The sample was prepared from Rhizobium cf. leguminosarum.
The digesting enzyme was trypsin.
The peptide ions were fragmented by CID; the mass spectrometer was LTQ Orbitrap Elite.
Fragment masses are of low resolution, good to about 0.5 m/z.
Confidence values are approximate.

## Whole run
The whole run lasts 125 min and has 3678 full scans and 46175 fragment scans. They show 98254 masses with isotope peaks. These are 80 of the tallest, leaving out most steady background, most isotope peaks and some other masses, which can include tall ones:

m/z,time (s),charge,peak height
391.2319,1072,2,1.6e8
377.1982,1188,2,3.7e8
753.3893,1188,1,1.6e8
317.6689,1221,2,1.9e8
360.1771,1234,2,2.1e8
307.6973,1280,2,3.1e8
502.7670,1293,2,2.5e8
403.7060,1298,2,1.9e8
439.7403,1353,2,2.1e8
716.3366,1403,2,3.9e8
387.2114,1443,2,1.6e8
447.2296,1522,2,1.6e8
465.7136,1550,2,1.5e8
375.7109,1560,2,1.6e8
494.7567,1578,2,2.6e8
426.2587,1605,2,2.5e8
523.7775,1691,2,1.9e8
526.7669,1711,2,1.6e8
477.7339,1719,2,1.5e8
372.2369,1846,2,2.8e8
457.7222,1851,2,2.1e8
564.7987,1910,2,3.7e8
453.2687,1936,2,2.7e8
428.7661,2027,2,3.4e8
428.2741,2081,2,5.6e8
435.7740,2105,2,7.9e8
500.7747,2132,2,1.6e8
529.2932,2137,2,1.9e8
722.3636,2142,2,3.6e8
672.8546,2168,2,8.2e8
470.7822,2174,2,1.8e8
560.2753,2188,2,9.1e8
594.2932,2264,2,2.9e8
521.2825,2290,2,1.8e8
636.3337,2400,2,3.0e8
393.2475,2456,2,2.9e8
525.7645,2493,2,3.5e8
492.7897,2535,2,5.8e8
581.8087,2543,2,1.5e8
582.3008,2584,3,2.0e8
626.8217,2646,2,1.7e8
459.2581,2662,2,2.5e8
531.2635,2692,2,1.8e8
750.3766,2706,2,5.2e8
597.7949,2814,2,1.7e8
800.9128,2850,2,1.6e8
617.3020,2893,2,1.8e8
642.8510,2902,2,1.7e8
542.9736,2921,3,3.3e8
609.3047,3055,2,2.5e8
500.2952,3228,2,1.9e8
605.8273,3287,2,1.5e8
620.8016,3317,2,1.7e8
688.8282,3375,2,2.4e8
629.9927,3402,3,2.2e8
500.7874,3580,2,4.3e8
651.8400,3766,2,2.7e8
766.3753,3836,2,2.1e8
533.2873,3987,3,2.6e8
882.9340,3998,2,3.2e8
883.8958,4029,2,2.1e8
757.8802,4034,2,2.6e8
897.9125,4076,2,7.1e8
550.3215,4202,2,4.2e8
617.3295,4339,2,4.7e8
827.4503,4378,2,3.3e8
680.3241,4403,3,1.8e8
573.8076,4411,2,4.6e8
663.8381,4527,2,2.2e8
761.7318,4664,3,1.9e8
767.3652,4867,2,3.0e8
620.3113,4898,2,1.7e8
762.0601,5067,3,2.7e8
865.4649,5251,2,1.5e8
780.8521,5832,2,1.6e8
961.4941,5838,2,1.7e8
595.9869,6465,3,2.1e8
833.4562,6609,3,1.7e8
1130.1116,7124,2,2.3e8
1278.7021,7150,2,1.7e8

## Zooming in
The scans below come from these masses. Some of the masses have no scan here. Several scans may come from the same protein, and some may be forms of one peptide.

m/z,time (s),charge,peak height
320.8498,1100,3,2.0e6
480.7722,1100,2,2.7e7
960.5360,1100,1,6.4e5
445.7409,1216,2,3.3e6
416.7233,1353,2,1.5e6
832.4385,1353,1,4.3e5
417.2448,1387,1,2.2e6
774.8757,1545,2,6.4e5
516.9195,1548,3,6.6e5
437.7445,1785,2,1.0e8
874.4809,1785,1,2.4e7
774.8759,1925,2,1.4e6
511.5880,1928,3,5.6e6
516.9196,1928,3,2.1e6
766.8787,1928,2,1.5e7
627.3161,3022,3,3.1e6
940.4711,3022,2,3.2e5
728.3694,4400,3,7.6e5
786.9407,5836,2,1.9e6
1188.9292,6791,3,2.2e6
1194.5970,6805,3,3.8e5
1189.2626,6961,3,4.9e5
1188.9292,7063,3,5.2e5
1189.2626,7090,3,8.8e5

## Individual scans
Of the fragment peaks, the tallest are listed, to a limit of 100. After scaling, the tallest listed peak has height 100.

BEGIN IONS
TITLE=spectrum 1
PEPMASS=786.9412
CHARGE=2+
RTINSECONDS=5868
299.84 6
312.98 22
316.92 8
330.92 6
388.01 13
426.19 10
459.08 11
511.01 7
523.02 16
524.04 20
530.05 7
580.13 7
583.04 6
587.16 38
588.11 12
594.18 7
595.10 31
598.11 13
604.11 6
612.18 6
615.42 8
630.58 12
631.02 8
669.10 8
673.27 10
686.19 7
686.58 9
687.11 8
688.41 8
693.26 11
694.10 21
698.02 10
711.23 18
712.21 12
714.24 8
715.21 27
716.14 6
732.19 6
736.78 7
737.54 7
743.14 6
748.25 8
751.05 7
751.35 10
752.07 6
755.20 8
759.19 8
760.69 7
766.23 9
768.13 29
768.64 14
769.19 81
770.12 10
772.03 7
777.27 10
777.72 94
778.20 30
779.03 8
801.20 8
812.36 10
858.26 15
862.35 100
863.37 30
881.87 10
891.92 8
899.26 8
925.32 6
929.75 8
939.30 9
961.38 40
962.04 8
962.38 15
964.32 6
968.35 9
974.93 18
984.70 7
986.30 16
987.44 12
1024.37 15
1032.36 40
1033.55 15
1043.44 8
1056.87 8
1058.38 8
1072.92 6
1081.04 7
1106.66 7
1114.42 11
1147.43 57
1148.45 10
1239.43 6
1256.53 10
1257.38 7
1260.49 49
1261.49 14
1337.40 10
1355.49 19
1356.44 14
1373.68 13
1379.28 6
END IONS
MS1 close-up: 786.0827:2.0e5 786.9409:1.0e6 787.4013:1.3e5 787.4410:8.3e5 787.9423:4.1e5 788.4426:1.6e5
Assigned peaks:
y9: 862.35
prec-H2O++: 777.72
y12: 1147.43
y13: 1260.49
y11: 1032.36
y10: 961.38
y7: 587.16
b6-NH3: 595.10
y9 isotope: 863.37
y8: 715.21
b3: 312.98
b7-NH3: 694.10
b5-NH3: 524.04
b14: 1355.49
b7: 711.23
b5-H2O: 523.02
b9: 986.30
y11 isotope: 1033.55
b8: 858.26
y13 isotope: 1261.49
b14 isotope: 1356.44
y4: 388.01
y14: 1373.68
y7 isotope: 588.11
b9 isotope: 987.44
y13++: 630.58
b11: 1114.42
y5: 459.08
b7-H2O: 693.26
b13: 1256.53
y12 isotope: 1148.45
b4: 426.19
b9-H2O: 968.35
b10: 1043.44
y3: 316.92
y6: 530.05
b13 isotope: 1257.38
b6-H2O: 594.18
b13-NH3: 1239.43
b6: 612.18
y8 isotope: 716.14
Candidate sequences:
- QAIIDAVFQGAAAVAK [near certain, 98%]

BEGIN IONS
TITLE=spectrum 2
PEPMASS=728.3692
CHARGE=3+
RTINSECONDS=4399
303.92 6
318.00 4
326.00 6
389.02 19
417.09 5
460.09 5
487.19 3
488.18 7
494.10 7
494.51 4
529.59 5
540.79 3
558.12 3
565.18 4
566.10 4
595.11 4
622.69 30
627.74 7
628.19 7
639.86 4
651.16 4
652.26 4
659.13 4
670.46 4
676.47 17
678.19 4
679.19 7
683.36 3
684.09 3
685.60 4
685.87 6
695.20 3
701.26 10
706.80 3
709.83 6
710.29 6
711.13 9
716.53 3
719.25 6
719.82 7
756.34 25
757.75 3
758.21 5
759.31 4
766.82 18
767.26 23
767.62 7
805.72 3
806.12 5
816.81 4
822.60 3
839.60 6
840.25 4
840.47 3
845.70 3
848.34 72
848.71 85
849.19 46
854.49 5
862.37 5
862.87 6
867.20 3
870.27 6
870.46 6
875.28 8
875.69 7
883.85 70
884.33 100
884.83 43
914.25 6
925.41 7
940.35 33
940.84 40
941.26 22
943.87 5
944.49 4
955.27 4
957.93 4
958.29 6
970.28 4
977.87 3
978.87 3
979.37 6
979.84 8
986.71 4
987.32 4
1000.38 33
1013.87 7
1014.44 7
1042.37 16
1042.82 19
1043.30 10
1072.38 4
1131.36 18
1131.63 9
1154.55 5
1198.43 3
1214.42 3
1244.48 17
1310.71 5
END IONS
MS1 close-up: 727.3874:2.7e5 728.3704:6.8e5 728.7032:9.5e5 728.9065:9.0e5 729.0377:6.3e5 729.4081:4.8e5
Assigned peaks:
y15++: 884.33
y14++: 848.71
y16++: 940.84
y13++: 767.26
y18++: 1042.82
y17+++: 676.47
y12-H2O++ or y12-NH3++: 701.26
b5: 488.18
Candidate sequences:
- VGFLAYNTQMAPFDKPEVR [near certain, 99%]

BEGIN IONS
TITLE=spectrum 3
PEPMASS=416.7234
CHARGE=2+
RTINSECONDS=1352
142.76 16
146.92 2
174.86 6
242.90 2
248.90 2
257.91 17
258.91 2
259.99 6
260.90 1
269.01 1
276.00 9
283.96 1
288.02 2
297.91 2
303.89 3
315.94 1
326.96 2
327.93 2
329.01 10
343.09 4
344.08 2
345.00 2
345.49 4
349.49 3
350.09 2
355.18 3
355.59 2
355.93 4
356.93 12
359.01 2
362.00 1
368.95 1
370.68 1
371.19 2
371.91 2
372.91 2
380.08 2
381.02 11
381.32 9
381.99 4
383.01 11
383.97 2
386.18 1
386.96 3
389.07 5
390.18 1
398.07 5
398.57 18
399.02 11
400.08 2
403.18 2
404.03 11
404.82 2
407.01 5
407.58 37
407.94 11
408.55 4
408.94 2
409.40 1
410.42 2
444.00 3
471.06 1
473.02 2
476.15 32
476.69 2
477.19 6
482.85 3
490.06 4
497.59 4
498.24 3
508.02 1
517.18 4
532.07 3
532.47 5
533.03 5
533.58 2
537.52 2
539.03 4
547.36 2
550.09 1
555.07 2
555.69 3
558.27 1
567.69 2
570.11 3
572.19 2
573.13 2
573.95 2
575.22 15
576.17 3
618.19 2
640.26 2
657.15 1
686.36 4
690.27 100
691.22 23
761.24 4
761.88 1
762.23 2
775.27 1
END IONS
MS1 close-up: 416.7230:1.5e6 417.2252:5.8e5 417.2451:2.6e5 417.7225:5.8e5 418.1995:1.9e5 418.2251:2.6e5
Assigned peaks:
y6: 690.27
prec-H2O++: 407.58
y4: 476.15
y6 isotope: 691.22
b3: 257.91
y5: 575.22
b4: 356.93
y7++: 381.02
a4: 329.01
y2: 259.99
y3: 389.07
y7: 761.24
y5 isotope: 576.17
b5: 444.00
b6-H2O: 555.07
b6: 573.13
y3 isotope: 390.18
Candidate sequences:
- AADVSELK [near certain, 99%]

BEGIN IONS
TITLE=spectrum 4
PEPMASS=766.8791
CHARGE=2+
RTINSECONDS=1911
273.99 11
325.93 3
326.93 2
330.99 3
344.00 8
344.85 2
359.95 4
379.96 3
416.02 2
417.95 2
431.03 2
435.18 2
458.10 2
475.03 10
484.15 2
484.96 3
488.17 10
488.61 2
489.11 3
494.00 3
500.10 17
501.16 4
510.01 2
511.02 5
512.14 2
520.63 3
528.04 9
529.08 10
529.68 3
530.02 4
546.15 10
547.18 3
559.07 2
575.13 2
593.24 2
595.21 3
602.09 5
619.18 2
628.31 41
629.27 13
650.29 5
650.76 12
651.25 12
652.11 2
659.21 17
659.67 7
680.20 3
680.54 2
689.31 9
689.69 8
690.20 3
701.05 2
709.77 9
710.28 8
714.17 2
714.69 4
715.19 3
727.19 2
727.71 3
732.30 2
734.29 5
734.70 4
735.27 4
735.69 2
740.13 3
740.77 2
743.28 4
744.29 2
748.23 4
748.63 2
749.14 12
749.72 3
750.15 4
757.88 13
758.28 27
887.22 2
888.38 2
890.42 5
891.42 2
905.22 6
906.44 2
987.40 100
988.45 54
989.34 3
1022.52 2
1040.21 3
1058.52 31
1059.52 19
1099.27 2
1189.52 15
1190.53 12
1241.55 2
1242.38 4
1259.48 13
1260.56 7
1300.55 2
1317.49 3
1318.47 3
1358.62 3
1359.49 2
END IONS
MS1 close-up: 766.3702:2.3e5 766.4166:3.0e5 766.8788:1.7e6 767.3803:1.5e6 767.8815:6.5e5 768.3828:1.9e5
Assigned peaks:
y8: 987.40
y8 isotope: 988.45
y5: 628.31
y9: 1058.52
y9 isotope: 1059.52
y4: 500.10
y11++: 659.21
y10: 1189.52
prec-H2O++: 757.88
b11: 1259.48
y5 isotope: 629.27
y10 isotope: 1190.53
y2: 273.99
b4: 475.03
b5: 546.15
b5-NH3: 529.08
b5-H2O: 528.04
y12++: 709.77
b3: 344.00
b11 isotope: 1260.56
b8: 905.22
y7: 890.42
b11-NH3: 1242.38
y4 isotope: 501.16
y6: 743.28
y10++: 595.21
b12: 1358.62
y11: 1317.49
b5 isotope: 547.18
y9++: 529.68
y6 isotope: 744.29
b12 isotope: 1359.49
y11-NH3: 1300.55
y7 isotope: 891.42
b4-NH3: 458.10
Candidate sequences:
- NTQMAPFDKPEVR [near certain, 99%]

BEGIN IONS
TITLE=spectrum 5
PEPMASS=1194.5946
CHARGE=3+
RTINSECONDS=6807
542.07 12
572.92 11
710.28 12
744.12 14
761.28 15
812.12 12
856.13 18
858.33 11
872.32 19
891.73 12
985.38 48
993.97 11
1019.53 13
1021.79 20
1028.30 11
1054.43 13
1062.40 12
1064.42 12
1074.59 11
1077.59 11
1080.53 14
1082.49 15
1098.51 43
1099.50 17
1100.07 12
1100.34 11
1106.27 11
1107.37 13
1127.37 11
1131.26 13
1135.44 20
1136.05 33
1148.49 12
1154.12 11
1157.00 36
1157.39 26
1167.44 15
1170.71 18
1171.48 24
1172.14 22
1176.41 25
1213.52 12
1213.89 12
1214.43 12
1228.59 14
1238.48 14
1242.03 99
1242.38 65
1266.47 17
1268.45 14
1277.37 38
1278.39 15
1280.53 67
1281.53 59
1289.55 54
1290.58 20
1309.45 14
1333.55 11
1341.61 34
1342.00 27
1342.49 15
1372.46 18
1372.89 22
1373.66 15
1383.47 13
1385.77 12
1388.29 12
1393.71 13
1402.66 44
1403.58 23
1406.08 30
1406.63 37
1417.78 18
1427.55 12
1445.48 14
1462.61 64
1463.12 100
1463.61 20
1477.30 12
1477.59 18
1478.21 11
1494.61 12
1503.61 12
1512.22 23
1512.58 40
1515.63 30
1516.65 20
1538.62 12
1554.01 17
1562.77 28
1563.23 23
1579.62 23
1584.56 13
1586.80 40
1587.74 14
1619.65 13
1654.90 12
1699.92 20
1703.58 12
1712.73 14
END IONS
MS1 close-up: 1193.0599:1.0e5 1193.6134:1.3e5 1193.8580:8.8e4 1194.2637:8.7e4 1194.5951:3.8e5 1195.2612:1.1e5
Assigned peaks:
y26++: 1463.12
y22++: 1242.03
b10: 1098.51
y27++: 1512.58
y23++: 1277.37
y25++: 1406.63
y20++: 1157.00
y24++: 1341.61
y28++: 1562.77
b10 isotope: 1099.50
b10-H2O: 1080.53
y29++: 1619.65
y21++: 1213.52
b27++: 1477.30
y19++: 1100.07
y11: 1333.55
Candidate sequences:
- DNNLTVLEQAGLNVGFLAYNTQM[+15.9949]APFDKPEVR picked at isotope +1 [very likely, 95%]

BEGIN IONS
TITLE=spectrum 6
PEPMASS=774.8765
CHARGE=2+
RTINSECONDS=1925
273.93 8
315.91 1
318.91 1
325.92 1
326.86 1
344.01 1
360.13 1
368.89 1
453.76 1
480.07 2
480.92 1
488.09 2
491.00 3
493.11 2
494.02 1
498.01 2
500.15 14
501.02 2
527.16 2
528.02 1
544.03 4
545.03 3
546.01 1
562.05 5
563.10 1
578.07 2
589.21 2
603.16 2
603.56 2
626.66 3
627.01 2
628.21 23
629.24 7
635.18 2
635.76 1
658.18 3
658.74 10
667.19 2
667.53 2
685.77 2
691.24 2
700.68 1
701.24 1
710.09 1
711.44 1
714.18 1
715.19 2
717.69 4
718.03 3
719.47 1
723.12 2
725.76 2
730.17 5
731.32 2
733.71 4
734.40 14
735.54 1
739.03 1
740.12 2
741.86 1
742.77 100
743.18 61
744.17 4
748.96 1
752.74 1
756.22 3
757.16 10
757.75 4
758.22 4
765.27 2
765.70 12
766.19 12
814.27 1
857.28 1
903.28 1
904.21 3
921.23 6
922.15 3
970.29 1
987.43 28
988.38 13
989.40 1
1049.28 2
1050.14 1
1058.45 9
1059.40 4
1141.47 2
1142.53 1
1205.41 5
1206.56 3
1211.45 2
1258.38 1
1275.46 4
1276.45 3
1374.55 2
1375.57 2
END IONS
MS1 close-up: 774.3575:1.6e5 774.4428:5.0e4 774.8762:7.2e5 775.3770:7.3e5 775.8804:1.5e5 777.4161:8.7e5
Compared with scan 4, this peptide measures about 15.99 Da heavier. Shared peaks include that scan's y2, y4, y5, y6, y8 and y9. Moved by the same mass: that scan's b4 to 491.00, b5 to 562.05, b8 to 921.23, b11 to 1275.46, y10 to 1205.41.
Assigned peaks:
y6: 743.18
y8: 987.43
y5: 628.21
y4: 500.15
y8 isotope: 988.38
prec-H2O++: 765.70
y9: 1058.45
y2: 273.93
y5 isotope: 629.24
b8: 921.23
y10: 1205.41
b5: 562.05
y12++: 717.69
b11: 1275.46
b5-H2O: 544.03
y6 isotope: 744.17
y9 isotope: 1059.40
b4: 491.00
b8-NH3: 904.21
y10 isotope: 1206.56
y11-H2O++: 658.18
b11 isotope: 1276.45
b8 isotope: 922.15
y4 isotope: 501.02
y11++: 667.19
b5 isotope: 563.10
Candidate sequences:
- NTQM[+15.9949]APFDKPEVR [near certain, 99%]

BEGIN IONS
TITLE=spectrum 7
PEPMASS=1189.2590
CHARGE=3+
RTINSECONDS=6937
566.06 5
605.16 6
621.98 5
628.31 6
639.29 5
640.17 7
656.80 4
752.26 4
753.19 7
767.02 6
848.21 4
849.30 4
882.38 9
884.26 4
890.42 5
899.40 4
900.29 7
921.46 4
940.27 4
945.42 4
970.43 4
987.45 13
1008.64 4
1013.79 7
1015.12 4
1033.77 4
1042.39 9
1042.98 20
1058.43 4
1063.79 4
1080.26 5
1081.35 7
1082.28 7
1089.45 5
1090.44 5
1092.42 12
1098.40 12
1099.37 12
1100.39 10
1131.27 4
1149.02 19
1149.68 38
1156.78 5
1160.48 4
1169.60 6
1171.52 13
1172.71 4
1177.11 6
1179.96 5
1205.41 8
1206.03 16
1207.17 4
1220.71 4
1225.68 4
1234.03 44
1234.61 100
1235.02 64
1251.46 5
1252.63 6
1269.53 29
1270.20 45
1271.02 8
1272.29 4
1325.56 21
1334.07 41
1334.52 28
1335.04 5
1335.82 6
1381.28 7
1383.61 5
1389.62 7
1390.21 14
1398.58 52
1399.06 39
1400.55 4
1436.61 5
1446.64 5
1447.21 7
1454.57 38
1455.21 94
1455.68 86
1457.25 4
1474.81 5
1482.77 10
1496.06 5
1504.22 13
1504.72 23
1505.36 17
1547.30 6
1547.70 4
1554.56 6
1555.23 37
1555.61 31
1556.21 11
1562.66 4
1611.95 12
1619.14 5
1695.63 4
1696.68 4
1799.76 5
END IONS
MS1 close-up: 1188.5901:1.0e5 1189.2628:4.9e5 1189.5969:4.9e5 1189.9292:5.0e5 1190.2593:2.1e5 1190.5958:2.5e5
Assigned peaks:
y22++: 1234.61
y26++: 1455.21
y25++: 1398.58
y23++: 1270.20
y24++: 1334.07
y20++: 1149.68
y28++: 1555.23
y27++: 1504.72
y24-H2O++ or y24-NH3++: 1325.56
y18++: 1042.98
y21++: 1206.03
y8: 987.45
y10-H2O: 1171.52
y29++: 1611.95
y19++: 1092.42
b10: 1098.40
b14: 1482.77
b8-NH3: 882.38
y5: 628.31
b13: 1383.61
y7: 890.42
b6-H2O: 639.29
y10-H2O isotope: 1172.71
y9: 1058.43
b8: 899.40
Candidate sequences:
- DNNLTVLEQAGLN[+0.9840]VGFLAYNTQMAPFDKPEVR [toss-up, 50%]
- DNNLTVLEQ[+0.9840]AGLNVGFLAYNTQMAPFDKPEVR [long shot, 5%]
- another sequence or form [toss-up, 45%]
The site of the modification is ambiguous.

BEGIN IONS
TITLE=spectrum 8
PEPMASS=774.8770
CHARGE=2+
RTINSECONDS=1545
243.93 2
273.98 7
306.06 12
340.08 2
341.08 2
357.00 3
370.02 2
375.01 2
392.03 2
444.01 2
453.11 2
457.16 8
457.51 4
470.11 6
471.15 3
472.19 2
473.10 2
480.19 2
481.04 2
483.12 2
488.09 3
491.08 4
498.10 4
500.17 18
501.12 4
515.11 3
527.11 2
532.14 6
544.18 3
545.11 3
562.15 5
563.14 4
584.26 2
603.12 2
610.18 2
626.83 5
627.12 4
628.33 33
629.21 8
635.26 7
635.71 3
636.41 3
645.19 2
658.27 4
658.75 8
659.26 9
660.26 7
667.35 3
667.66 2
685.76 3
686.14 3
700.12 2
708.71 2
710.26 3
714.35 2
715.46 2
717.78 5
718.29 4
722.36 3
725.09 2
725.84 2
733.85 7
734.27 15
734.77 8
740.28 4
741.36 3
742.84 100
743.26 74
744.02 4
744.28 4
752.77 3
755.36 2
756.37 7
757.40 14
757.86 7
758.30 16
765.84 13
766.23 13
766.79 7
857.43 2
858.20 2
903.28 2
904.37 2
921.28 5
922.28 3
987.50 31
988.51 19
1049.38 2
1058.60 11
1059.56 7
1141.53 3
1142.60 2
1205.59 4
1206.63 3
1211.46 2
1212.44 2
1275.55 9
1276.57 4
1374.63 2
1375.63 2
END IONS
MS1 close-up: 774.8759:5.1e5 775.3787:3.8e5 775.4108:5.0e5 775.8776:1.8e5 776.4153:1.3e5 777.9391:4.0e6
The same precursor as scan 6, but 6 min earlier. Recurring here: scan 6's y4, y5, y6, y8, y9, y10, y11++ and y12++.
Assigned peaks:
y6: 743.26
y5: 628.33
y8: 987.50
y8 isotope: 988.51
y4: 500.17
prec-H2O++: 765.84
y9: 1058.60
b11: 1275.55
b6: 659.26
y11-H2O++ or y11-NH3++: 658.75
y5 isotope: 629.21
y9 isotope: 1059.56
y12++: 717.78
b5: 562.15
b8: 921.28
y4 isotope: 501.12
b11 isotope: 1276.57
y10: 1205.59
b4: 491.08
b5-NH3: 545.11
b8 isotope: 922.28
y10 isotope: 1206.63
b5-H2O: 544.18
y11++: 667.35
b8-NH3: 904.37
b12: 1374.63
Candidate sequences:
- NTQM[+15.9949]APFDKPEVR [near certain, 99%]

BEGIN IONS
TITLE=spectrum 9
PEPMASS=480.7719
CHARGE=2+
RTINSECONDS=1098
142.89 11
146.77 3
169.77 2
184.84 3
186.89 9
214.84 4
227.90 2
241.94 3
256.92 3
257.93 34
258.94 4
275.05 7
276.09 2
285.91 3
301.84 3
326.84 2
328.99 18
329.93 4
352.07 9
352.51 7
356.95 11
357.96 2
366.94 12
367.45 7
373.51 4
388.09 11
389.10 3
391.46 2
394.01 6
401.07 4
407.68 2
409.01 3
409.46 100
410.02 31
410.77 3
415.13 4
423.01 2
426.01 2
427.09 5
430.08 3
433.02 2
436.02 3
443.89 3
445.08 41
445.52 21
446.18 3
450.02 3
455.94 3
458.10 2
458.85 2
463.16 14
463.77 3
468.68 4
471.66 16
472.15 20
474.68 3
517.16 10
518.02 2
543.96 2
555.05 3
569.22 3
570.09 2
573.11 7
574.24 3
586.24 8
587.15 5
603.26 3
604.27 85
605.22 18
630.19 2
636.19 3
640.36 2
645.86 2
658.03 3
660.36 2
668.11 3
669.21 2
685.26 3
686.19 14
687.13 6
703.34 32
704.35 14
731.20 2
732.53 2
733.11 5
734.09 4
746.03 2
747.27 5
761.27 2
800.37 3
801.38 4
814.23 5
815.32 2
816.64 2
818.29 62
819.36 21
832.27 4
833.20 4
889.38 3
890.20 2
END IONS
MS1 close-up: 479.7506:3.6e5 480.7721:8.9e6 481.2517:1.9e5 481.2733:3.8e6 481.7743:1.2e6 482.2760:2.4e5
Against scan 3, this peptide measures about 128.10 Da heavier. The peaks in common include that scan's b3, b4 and b6. Shifted by that mass: scan 3's y2 to 388.09 (y3 here), y3 to 517.16 (y4 here), y4 to 604.27 (y5 here), y5 to 703.34 (y6 here), y6 to 818.29 (y7 here).
Assigned peaks:
y7++: 409.46
y5: 604.27
y7: 818.29
y8++: 445.08
b3: 257.93
y6: 703.34
y7 isotope: 819.36
y5 isotope: 605.22
a4: 328.99
prec-H2O++: 471.66
b7: 686.19
y6 isotope: 704.35
b2: 142.89
b4: 356.95
y3: 388.09
y4: 517.16
y6++: 352.07
y5-H2O: 586.24
b6: 573.11
y2: 275.05
b7 isotope: 687.13
b8: 814.23
y3 isotope: 389.10
b7-H2O: 668.11
y6-H2O: 685.26
y8: 889.38
b6 isotope: 574.24
b6-H2O: 555.05
y7-H2O: 800.37
b5-H2O: 426.01
y8 isotope: 890.20
b8 isotope: 815.32
b4 isotope: 357.96
y4 isotope: 518.02
Candidate sequences:
- AADVSELKK [near certain, 99%]

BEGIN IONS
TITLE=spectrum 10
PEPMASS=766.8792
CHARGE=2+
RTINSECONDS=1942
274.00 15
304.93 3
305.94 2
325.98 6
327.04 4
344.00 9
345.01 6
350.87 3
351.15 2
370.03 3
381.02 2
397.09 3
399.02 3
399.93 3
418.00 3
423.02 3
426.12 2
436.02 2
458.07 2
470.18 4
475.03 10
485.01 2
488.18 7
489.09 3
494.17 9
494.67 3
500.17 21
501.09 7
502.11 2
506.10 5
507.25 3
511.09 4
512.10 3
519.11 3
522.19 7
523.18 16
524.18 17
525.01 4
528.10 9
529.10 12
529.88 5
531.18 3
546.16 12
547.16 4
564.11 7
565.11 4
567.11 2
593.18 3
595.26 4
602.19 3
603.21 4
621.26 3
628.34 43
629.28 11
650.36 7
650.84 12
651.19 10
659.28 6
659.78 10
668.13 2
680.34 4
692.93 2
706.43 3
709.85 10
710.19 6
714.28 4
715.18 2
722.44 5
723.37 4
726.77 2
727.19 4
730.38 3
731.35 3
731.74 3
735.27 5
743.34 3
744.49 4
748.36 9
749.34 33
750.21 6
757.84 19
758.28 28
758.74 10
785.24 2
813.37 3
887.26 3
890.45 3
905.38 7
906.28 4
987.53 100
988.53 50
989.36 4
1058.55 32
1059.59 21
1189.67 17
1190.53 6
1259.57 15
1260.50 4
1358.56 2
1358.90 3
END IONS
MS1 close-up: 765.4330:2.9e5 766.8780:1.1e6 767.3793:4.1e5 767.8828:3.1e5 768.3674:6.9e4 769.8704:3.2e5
Same precursor as scan 4. Recurring here: scan 4's y4, y5, y6, y7, y8, y9, y10 and y12++.
Assigned peaks:
y8: 987.53
y8 isotope: 988.53
y5: 628.34
y9: 1058.55
y9 isotope: 1059.59
y4: 500.17
prec-H2O++: 757.84
y10: 1189.67
b11: 1259.57
y2: 274.00
b5: 546.16
b5-NH3: 529.10
y5 isotope: 629.28
y12++: 709.85
b4: 475.03
y11++: 659.78
b3: 344.00
b5-H2O: 528.10
y8++: 494.17
y4 isotope: 501.09
b8: 905.38
y10 isotope: 1190.53
b8 isotope: 906.28
b5 isotope: 547.16
b11 isotope: 1260.50
y7: 890.45
b8-H2O: 887.26
y6: 743.34
b4-NH3: 458.07
b12: 1358.56
Candidate sequences:
- NTQMAPFDKPEVR [near certain, 99%]

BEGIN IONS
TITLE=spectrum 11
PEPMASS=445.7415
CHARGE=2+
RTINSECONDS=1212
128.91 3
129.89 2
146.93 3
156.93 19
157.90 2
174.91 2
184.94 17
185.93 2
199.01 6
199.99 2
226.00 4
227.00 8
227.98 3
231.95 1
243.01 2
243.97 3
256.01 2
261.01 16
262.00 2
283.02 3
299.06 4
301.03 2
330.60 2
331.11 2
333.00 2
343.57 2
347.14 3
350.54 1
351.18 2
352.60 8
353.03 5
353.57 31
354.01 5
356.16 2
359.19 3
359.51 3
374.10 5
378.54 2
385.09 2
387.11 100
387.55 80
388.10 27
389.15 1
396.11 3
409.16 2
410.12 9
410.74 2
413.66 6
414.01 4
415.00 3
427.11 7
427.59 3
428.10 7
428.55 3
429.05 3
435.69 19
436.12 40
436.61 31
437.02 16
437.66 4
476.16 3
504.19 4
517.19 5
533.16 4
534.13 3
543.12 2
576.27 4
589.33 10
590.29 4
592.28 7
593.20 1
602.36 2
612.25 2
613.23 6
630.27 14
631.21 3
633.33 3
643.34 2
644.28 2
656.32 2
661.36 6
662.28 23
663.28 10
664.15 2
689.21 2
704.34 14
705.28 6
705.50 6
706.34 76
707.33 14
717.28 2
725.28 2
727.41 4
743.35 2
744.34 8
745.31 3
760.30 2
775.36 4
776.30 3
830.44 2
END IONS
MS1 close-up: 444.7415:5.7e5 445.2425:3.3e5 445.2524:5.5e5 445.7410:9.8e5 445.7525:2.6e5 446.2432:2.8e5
Assigned peaks:
y6: 706.34
prec-H2O++: 436.61
y6++: 353.57
y2: 261.01
y6 isotope: 707.33
b6: 630.27
y7++: 410.12
b7: 744.34
y5: 592.28
b6-NH3: 613.23
b5: 517.19
y3: 374.10
b3: 299.06
b7 isotope: 745.31
b6 isotope: 631.21
y5 isotope: 593.20
Candidate sequences:
- ALNM[+15.9949]AINK [near certain, 99%]

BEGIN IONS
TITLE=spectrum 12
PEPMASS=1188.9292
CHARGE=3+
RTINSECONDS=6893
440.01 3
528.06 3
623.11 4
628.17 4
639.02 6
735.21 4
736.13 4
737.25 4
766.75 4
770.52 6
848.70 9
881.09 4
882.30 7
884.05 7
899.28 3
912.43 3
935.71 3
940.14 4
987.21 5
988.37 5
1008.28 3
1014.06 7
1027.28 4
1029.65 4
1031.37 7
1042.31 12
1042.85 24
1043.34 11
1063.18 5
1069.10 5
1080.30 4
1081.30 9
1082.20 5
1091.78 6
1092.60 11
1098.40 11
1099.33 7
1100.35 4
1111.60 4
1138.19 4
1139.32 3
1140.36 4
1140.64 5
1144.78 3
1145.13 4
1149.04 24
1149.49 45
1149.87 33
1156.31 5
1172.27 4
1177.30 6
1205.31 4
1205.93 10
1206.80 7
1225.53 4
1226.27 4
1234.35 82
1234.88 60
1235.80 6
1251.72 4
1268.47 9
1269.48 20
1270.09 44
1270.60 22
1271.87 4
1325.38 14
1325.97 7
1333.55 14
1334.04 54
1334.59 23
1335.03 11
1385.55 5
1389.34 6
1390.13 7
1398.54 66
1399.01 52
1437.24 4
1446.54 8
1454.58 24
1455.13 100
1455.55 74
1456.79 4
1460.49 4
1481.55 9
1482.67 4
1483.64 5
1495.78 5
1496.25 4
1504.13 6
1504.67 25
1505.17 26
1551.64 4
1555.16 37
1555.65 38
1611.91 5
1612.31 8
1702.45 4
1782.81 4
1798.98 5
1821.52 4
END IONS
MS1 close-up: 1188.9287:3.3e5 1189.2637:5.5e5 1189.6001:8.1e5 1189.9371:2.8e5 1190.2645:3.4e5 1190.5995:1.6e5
Assigned peaks:
y26++: 1455.13
y22++: 1234.35
y25++: 1398.54
y24++: 1334.04
y20++: 1149.49
y23++: 1270.09
y28++: 1555.16
y27++: 1504.67
y18++: 1042.85
b10: 1098.40
y21++: 1205.93
y14++: 848.70
b12: 1268.47
b14: 1481.55
b10 isotope: 1099.33
y17++: 1014.06
b7: 770.52
b17: 1798.98
b14 isotope: 1482.67
Candidate sequences:
- DNNLTVLEQAGLNVGFLAYNTQMAPFDKPEVR [near certain, 99%]

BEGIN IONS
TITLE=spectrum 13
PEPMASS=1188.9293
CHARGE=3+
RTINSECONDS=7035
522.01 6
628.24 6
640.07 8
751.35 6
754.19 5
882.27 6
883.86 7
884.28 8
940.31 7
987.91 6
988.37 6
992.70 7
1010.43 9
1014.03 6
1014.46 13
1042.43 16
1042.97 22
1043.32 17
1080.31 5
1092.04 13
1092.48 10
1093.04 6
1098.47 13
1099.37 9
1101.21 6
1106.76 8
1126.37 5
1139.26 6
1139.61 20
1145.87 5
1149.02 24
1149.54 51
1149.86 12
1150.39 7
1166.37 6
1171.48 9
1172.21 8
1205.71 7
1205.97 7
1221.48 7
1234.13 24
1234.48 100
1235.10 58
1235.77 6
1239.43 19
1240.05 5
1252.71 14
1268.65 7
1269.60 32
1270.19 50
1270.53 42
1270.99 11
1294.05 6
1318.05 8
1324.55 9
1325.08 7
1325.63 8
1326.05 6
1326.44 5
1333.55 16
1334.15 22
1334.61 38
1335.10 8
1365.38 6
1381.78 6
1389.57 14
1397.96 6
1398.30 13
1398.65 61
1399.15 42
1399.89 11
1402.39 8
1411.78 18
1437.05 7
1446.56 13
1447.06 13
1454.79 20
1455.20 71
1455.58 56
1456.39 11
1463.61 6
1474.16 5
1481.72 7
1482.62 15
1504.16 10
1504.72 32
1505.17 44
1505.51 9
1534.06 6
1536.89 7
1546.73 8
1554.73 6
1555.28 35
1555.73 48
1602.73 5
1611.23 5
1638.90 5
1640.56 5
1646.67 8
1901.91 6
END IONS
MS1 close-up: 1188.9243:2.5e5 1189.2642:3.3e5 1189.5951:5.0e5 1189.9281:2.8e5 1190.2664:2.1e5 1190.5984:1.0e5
The same precursor as scan 12, but 2 min later. Recurring here: that scan's y21++, y22++, y23++, y24++, y25++, y26++, y27++ and y28++.
Assigned peaks:
y22++: 1234.48
y26++: 1455.20
y25++: 1398.65
y20++: 1149.54
y28++: 1555.28
y23++: 1269.60
y27++: 1504.72
y18++: 1042.97
y24++: 1334.15
b26++: 1411.78
y19++: 1092.04
y17++: 1014.46
b10: 1098.47
b9-NH3: 1010.43
b10 isotope: 1099.37
y10-H2O: 1171.48
b14: 1481.72
y21++: 1205.71
b12: 1268.65
y5: 628.24
Candidate sequences:
- DNNLTVLEQAGLNVGFLAYNTQMAPFDKPEVR [near certain, 99%]

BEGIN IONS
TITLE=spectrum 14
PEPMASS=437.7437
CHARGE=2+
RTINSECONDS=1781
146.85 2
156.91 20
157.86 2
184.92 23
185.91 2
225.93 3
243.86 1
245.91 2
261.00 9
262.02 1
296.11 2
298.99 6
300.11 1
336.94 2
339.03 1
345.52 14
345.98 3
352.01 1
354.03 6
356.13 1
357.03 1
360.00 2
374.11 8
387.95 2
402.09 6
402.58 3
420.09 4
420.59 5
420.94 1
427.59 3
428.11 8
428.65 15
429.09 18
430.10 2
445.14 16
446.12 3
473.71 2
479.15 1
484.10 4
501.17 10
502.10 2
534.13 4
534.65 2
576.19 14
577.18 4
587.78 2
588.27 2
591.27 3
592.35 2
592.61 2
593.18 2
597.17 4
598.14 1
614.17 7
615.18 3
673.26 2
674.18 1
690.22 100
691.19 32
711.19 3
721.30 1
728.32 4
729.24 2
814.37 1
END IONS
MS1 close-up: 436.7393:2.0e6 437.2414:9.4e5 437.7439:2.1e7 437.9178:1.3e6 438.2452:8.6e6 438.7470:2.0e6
Compared with scan 11, the neutral mass is about 16.00 Da lighter. The peaks in common include that scan's b3, y2 and y3. Moved by the same mass: that scan's b5 to 501.17, b6 to 614.17, b7 to 728.32, y5 to 576.19, y6 to 690.22.
Assigned peaks:
y6: 690.22
y6 isotope: 691.19
b2: 184.92
a2: 156.91
y4: 445.14
prec-H2O++: 428.65
y5: 576.19
y6++: 345.52
b5: 501.17
y2: 261.00
y3: 374.11
y4-NH3: 428.11
b6: 614.17
b3: 298.99
b6-NH3: 597.17
y5 isotope: 577.18
b5-NH3: 484.10
b7: 728.32
y4 isotope: 446.12
b7-NH3: 711.19
b6 isotope: 615.18
b5 isotope: 502.10
b7 isotope: 729.24
b6-NH3 isotope: 598.14
Candidate sequences:
- ALNMAINK [near certain, 99%]

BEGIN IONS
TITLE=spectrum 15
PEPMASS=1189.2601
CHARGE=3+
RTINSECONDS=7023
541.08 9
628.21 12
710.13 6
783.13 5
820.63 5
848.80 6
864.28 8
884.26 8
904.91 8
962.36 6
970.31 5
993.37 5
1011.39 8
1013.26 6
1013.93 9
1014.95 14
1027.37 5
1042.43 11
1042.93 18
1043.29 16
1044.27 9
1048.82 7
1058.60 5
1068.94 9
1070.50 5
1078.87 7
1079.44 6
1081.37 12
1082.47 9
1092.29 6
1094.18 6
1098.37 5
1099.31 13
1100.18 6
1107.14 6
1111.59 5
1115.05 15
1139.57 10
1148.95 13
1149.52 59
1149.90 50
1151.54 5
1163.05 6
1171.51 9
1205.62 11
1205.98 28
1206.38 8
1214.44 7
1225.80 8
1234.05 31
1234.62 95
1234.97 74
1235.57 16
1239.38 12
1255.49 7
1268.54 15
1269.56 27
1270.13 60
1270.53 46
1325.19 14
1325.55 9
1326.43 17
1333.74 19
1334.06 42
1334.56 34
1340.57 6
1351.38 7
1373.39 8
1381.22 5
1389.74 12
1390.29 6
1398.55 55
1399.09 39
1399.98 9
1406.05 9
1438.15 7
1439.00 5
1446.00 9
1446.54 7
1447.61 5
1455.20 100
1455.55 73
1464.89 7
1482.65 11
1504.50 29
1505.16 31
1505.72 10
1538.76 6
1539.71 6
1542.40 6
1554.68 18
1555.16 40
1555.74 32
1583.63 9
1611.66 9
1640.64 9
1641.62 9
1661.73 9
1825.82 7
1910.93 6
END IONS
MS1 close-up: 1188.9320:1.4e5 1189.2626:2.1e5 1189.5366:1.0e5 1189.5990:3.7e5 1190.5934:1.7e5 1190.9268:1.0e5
Compared with scan 13, the neutral mass is about 0.99 Da heavier. Shared peaks include scan 13's y20++, y21++, y22++, y24++, y25++, y26++, y27++ and y28++.
Assigned peaks:
y26++: 1455.20
y22++: 1234.62
y23++: 1270.13
y20++: 1149.52
y25++: 1398.55
y24++: 1334.06
y28++: 1555.16
y27++: 1505.16
y21++: 1205.98
y18++: 1042.93
b12: 1268.54
y17++: 1014.95
y24-H2O++: 1325.19
y25-H2O++: 1389.74
y5: 628.21
y10-H2O: 1171.51
y29++: 1611.66
y22-H2O++: 1225.80
b15: 1538.76
b15 isotope: 1539.71
b9: 1027.37
y9: 1058.60
b10: 1098.37
a10: 1070.50
Candidate sequences:
- DNNLTVLEQAGLNVGFLAYN[+0.9840]TQMAPFDKPEVR [toss-up, 55%]
- DNNLTVLEQAGLN[+0.9840]VGFLAYNTQMAPFDKPEVR [long shot, 20%]
- DNNLTVLEQAGLNVGFLAYNTQ[+0.9840]MAPFDKPEVR [long shot, 15%]
The site of the modification is ambiguous.

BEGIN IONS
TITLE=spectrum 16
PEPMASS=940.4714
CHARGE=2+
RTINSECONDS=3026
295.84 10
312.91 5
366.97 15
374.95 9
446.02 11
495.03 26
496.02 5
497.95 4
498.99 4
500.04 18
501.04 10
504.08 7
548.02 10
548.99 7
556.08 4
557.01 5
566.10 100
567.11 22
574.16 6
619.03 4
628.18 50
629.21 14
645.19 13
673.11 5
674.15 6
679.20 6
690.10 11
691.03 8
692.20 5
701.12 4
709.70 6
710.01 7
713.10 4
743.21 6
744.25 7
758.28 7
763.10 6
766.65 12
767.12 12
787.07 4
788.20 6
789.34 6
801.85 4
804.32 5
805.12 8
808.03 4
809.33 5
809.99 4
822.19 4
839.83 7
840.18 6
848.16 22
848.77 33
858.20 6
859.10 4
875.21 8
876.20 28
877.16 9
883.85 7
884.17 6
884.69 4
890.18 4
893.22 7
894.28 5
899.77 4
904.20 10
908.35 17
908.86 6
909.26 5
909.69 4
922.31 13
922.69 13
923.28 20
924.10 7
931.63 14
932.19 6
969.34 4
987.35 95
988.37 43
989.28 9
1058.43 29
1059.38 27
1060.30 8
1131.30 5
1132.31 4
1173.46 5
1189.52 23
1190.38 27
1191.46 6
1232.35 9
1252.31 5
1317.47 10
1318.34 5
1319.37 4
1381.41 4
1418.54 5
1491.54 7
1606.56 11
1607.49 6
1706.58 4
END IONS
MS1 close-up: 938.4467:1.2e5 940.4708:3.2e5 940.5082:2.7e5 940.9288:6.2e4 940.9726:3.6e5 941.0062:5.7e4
Relative to scan 10, the neutral mass is about 347.18 Da heavier. Recurring here: scan 10's y4, y5, y6, y7, y8, y9, y10 and y12++. Shifted by that mass: scan 10's b4 to 822.19 (b7 here), b5 to 893.22 (b8 here), b8 to 1252.31 (b11 here), b11 to 1606.56 (b14 here).
Assigned peaks:
y8: 987.35
y5: 628.18
y8 isotope: 988.37
y14++: 848.77
y9: 1058.43
b8-NH3: 876.20
y10: 1189.52
y4: 500.04
y5 isotope: 629.21
prec-H2O++: 931.63
y13++: 766.65
b14: 1606.56
y11: 1317.47
b8-NH3 isotope: 877.16
b7-NH3: 805.12
b8: 893.22
y15++: 883.85
b14 isotope: 1607.49
y6: 743.21
y12++: 709.70
b6-NH3: 674.15
b7-H2O: 804.32
y11 isotope: 1318.34
y12: 1418.54
b11: 1252.31
b6-H2O: 673.11
b8 isotope: 894.28
y7: 890.18
b7: 822.19
y8-H2O: 969.34
Candidate sequences:
- LAYNTQMAPFDKPEVR [near certain, 99%]

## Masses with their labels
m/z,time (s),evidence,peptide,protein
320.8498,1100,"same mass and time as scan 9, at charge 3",AADVSELKK,ABC transporter substrate-binding protein (A0A7Y2RB59)
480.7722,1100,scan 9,AADVSELKK,ABC transporter substrate-binding protein (A0A7Y2RB59)
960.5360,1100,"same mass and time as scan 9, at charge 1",AADVSELKK,ABC transporter substrate-binding protein (A0A7Y2RB59)
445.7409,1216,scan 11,ALNM[+15.9949]AINK,ABC transporter substrate-binding protein (A0A7Y2RB59)
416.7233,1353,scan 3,AADVSELK,ABC transporter substrate-binding protein (A0A7Y2RB59)
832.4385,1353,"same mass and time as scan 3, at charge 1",AADVSELK,ABC transporter substrate-binding protein (A0A7Y2RB59)
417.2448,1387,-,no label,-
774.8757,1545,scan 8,NTQM[+15.9949]APFDKPEVR,ABC transporter substrate-binding protein (A0A7Y2RB59)
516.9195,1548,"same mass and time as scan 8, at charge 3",NTQM[+15.9949]APFDKPEVR,ABC transporter substrate-binding protein (A0A7Y2RB59)
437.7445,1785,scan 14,ALNMAINK,ABC transporter substrate-binding protein (A0A7Y2RB59)
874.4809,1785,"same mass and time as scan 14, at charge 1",ALNMAINK,ABC transporter substrate-binding protein (A0A7Y2RB59)
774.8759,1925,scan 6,NTQM[+15.9949]APFDKPEVR,ABC transporter substrate-binding protein (A0A7Y2RB59)
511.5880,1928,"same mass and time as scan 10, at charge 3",NTQMAPFDKPEVR,ABC transporter substrate-binding protein (A0A7Y2RB59)
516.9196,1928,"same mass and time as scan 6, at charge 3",NTQM[+15.9949]APFDKPEVR,ABC transporter substrate-binding protein (A0A7Y2RB59)
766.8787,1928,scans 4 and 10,NTQMAPFDKPEVR,ABC transporter substrate-binding protein (A0A7Y2RB59)
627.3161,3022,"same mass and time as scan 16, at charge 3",LAYNTQMAPFDKPEVR,ABC transporter substrate-binding protein (A0A7Y2RB59)
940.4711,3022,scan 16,LAYNTQMAPFDKPEVR,ABC transporter substrate-binding protein (A0A7Y2RB59)
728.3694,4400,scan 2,VGFLAYNTQMAPFDKPEVR,ABC transporter substrate-binding protein (A0A7Y2RB59)
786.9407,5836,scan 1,QAIIDAVFQGAAAVAK,ABC transporter substrate-binding protein (A0A7Y2RB59)
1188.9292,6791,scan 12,DNNLTVLEQAGLNVGFLAYNTQMAPFDKPEVR,ABC transporter substrate-binding protein (A0A7Y2RB59)
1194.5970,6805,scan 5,DNNLTVLEQAGLNVGFLAYNTQM[+15.9949]APFDKPEVR picked at isotope +1,ABC transporter substrate-binding protein (A0A7Y2RB59)
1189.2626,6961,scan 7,DNNLTVLEQAGLN[+0.9840]VGFLAYNTQMAPFDKPEVR (only a guess),"ABC transporter substrate-binding protein (A0A7Y2RB59), if the peptide is right"
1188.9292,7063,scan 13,DNNLTVLEQAGLNVGFLAYNTQMAPFDKPEVR,ABC transporter substrate-binding protein (A0A7Y2RB59)
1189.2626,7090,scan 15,DNNLTVLEQAGLNVGFLAYN[+0.9840]TQMAPFDKPEVR (site uncertain),ABC transporter substrate-binding protein (A0A7Y2RB59)

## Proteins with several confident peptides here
- Scans 1, 2, 3, 4, 5, 6, 8, 9, 10, 11, 12, 13, 14, 15 and 16: 8 peptides of ABC transporter substrate-binding protein (HLI17_30835, A0A7Y2RB59, Rhizobium laguerreae). These scans cover residues 266-306 and 308-331 of its 531 residues. Scan 7 may belong here too.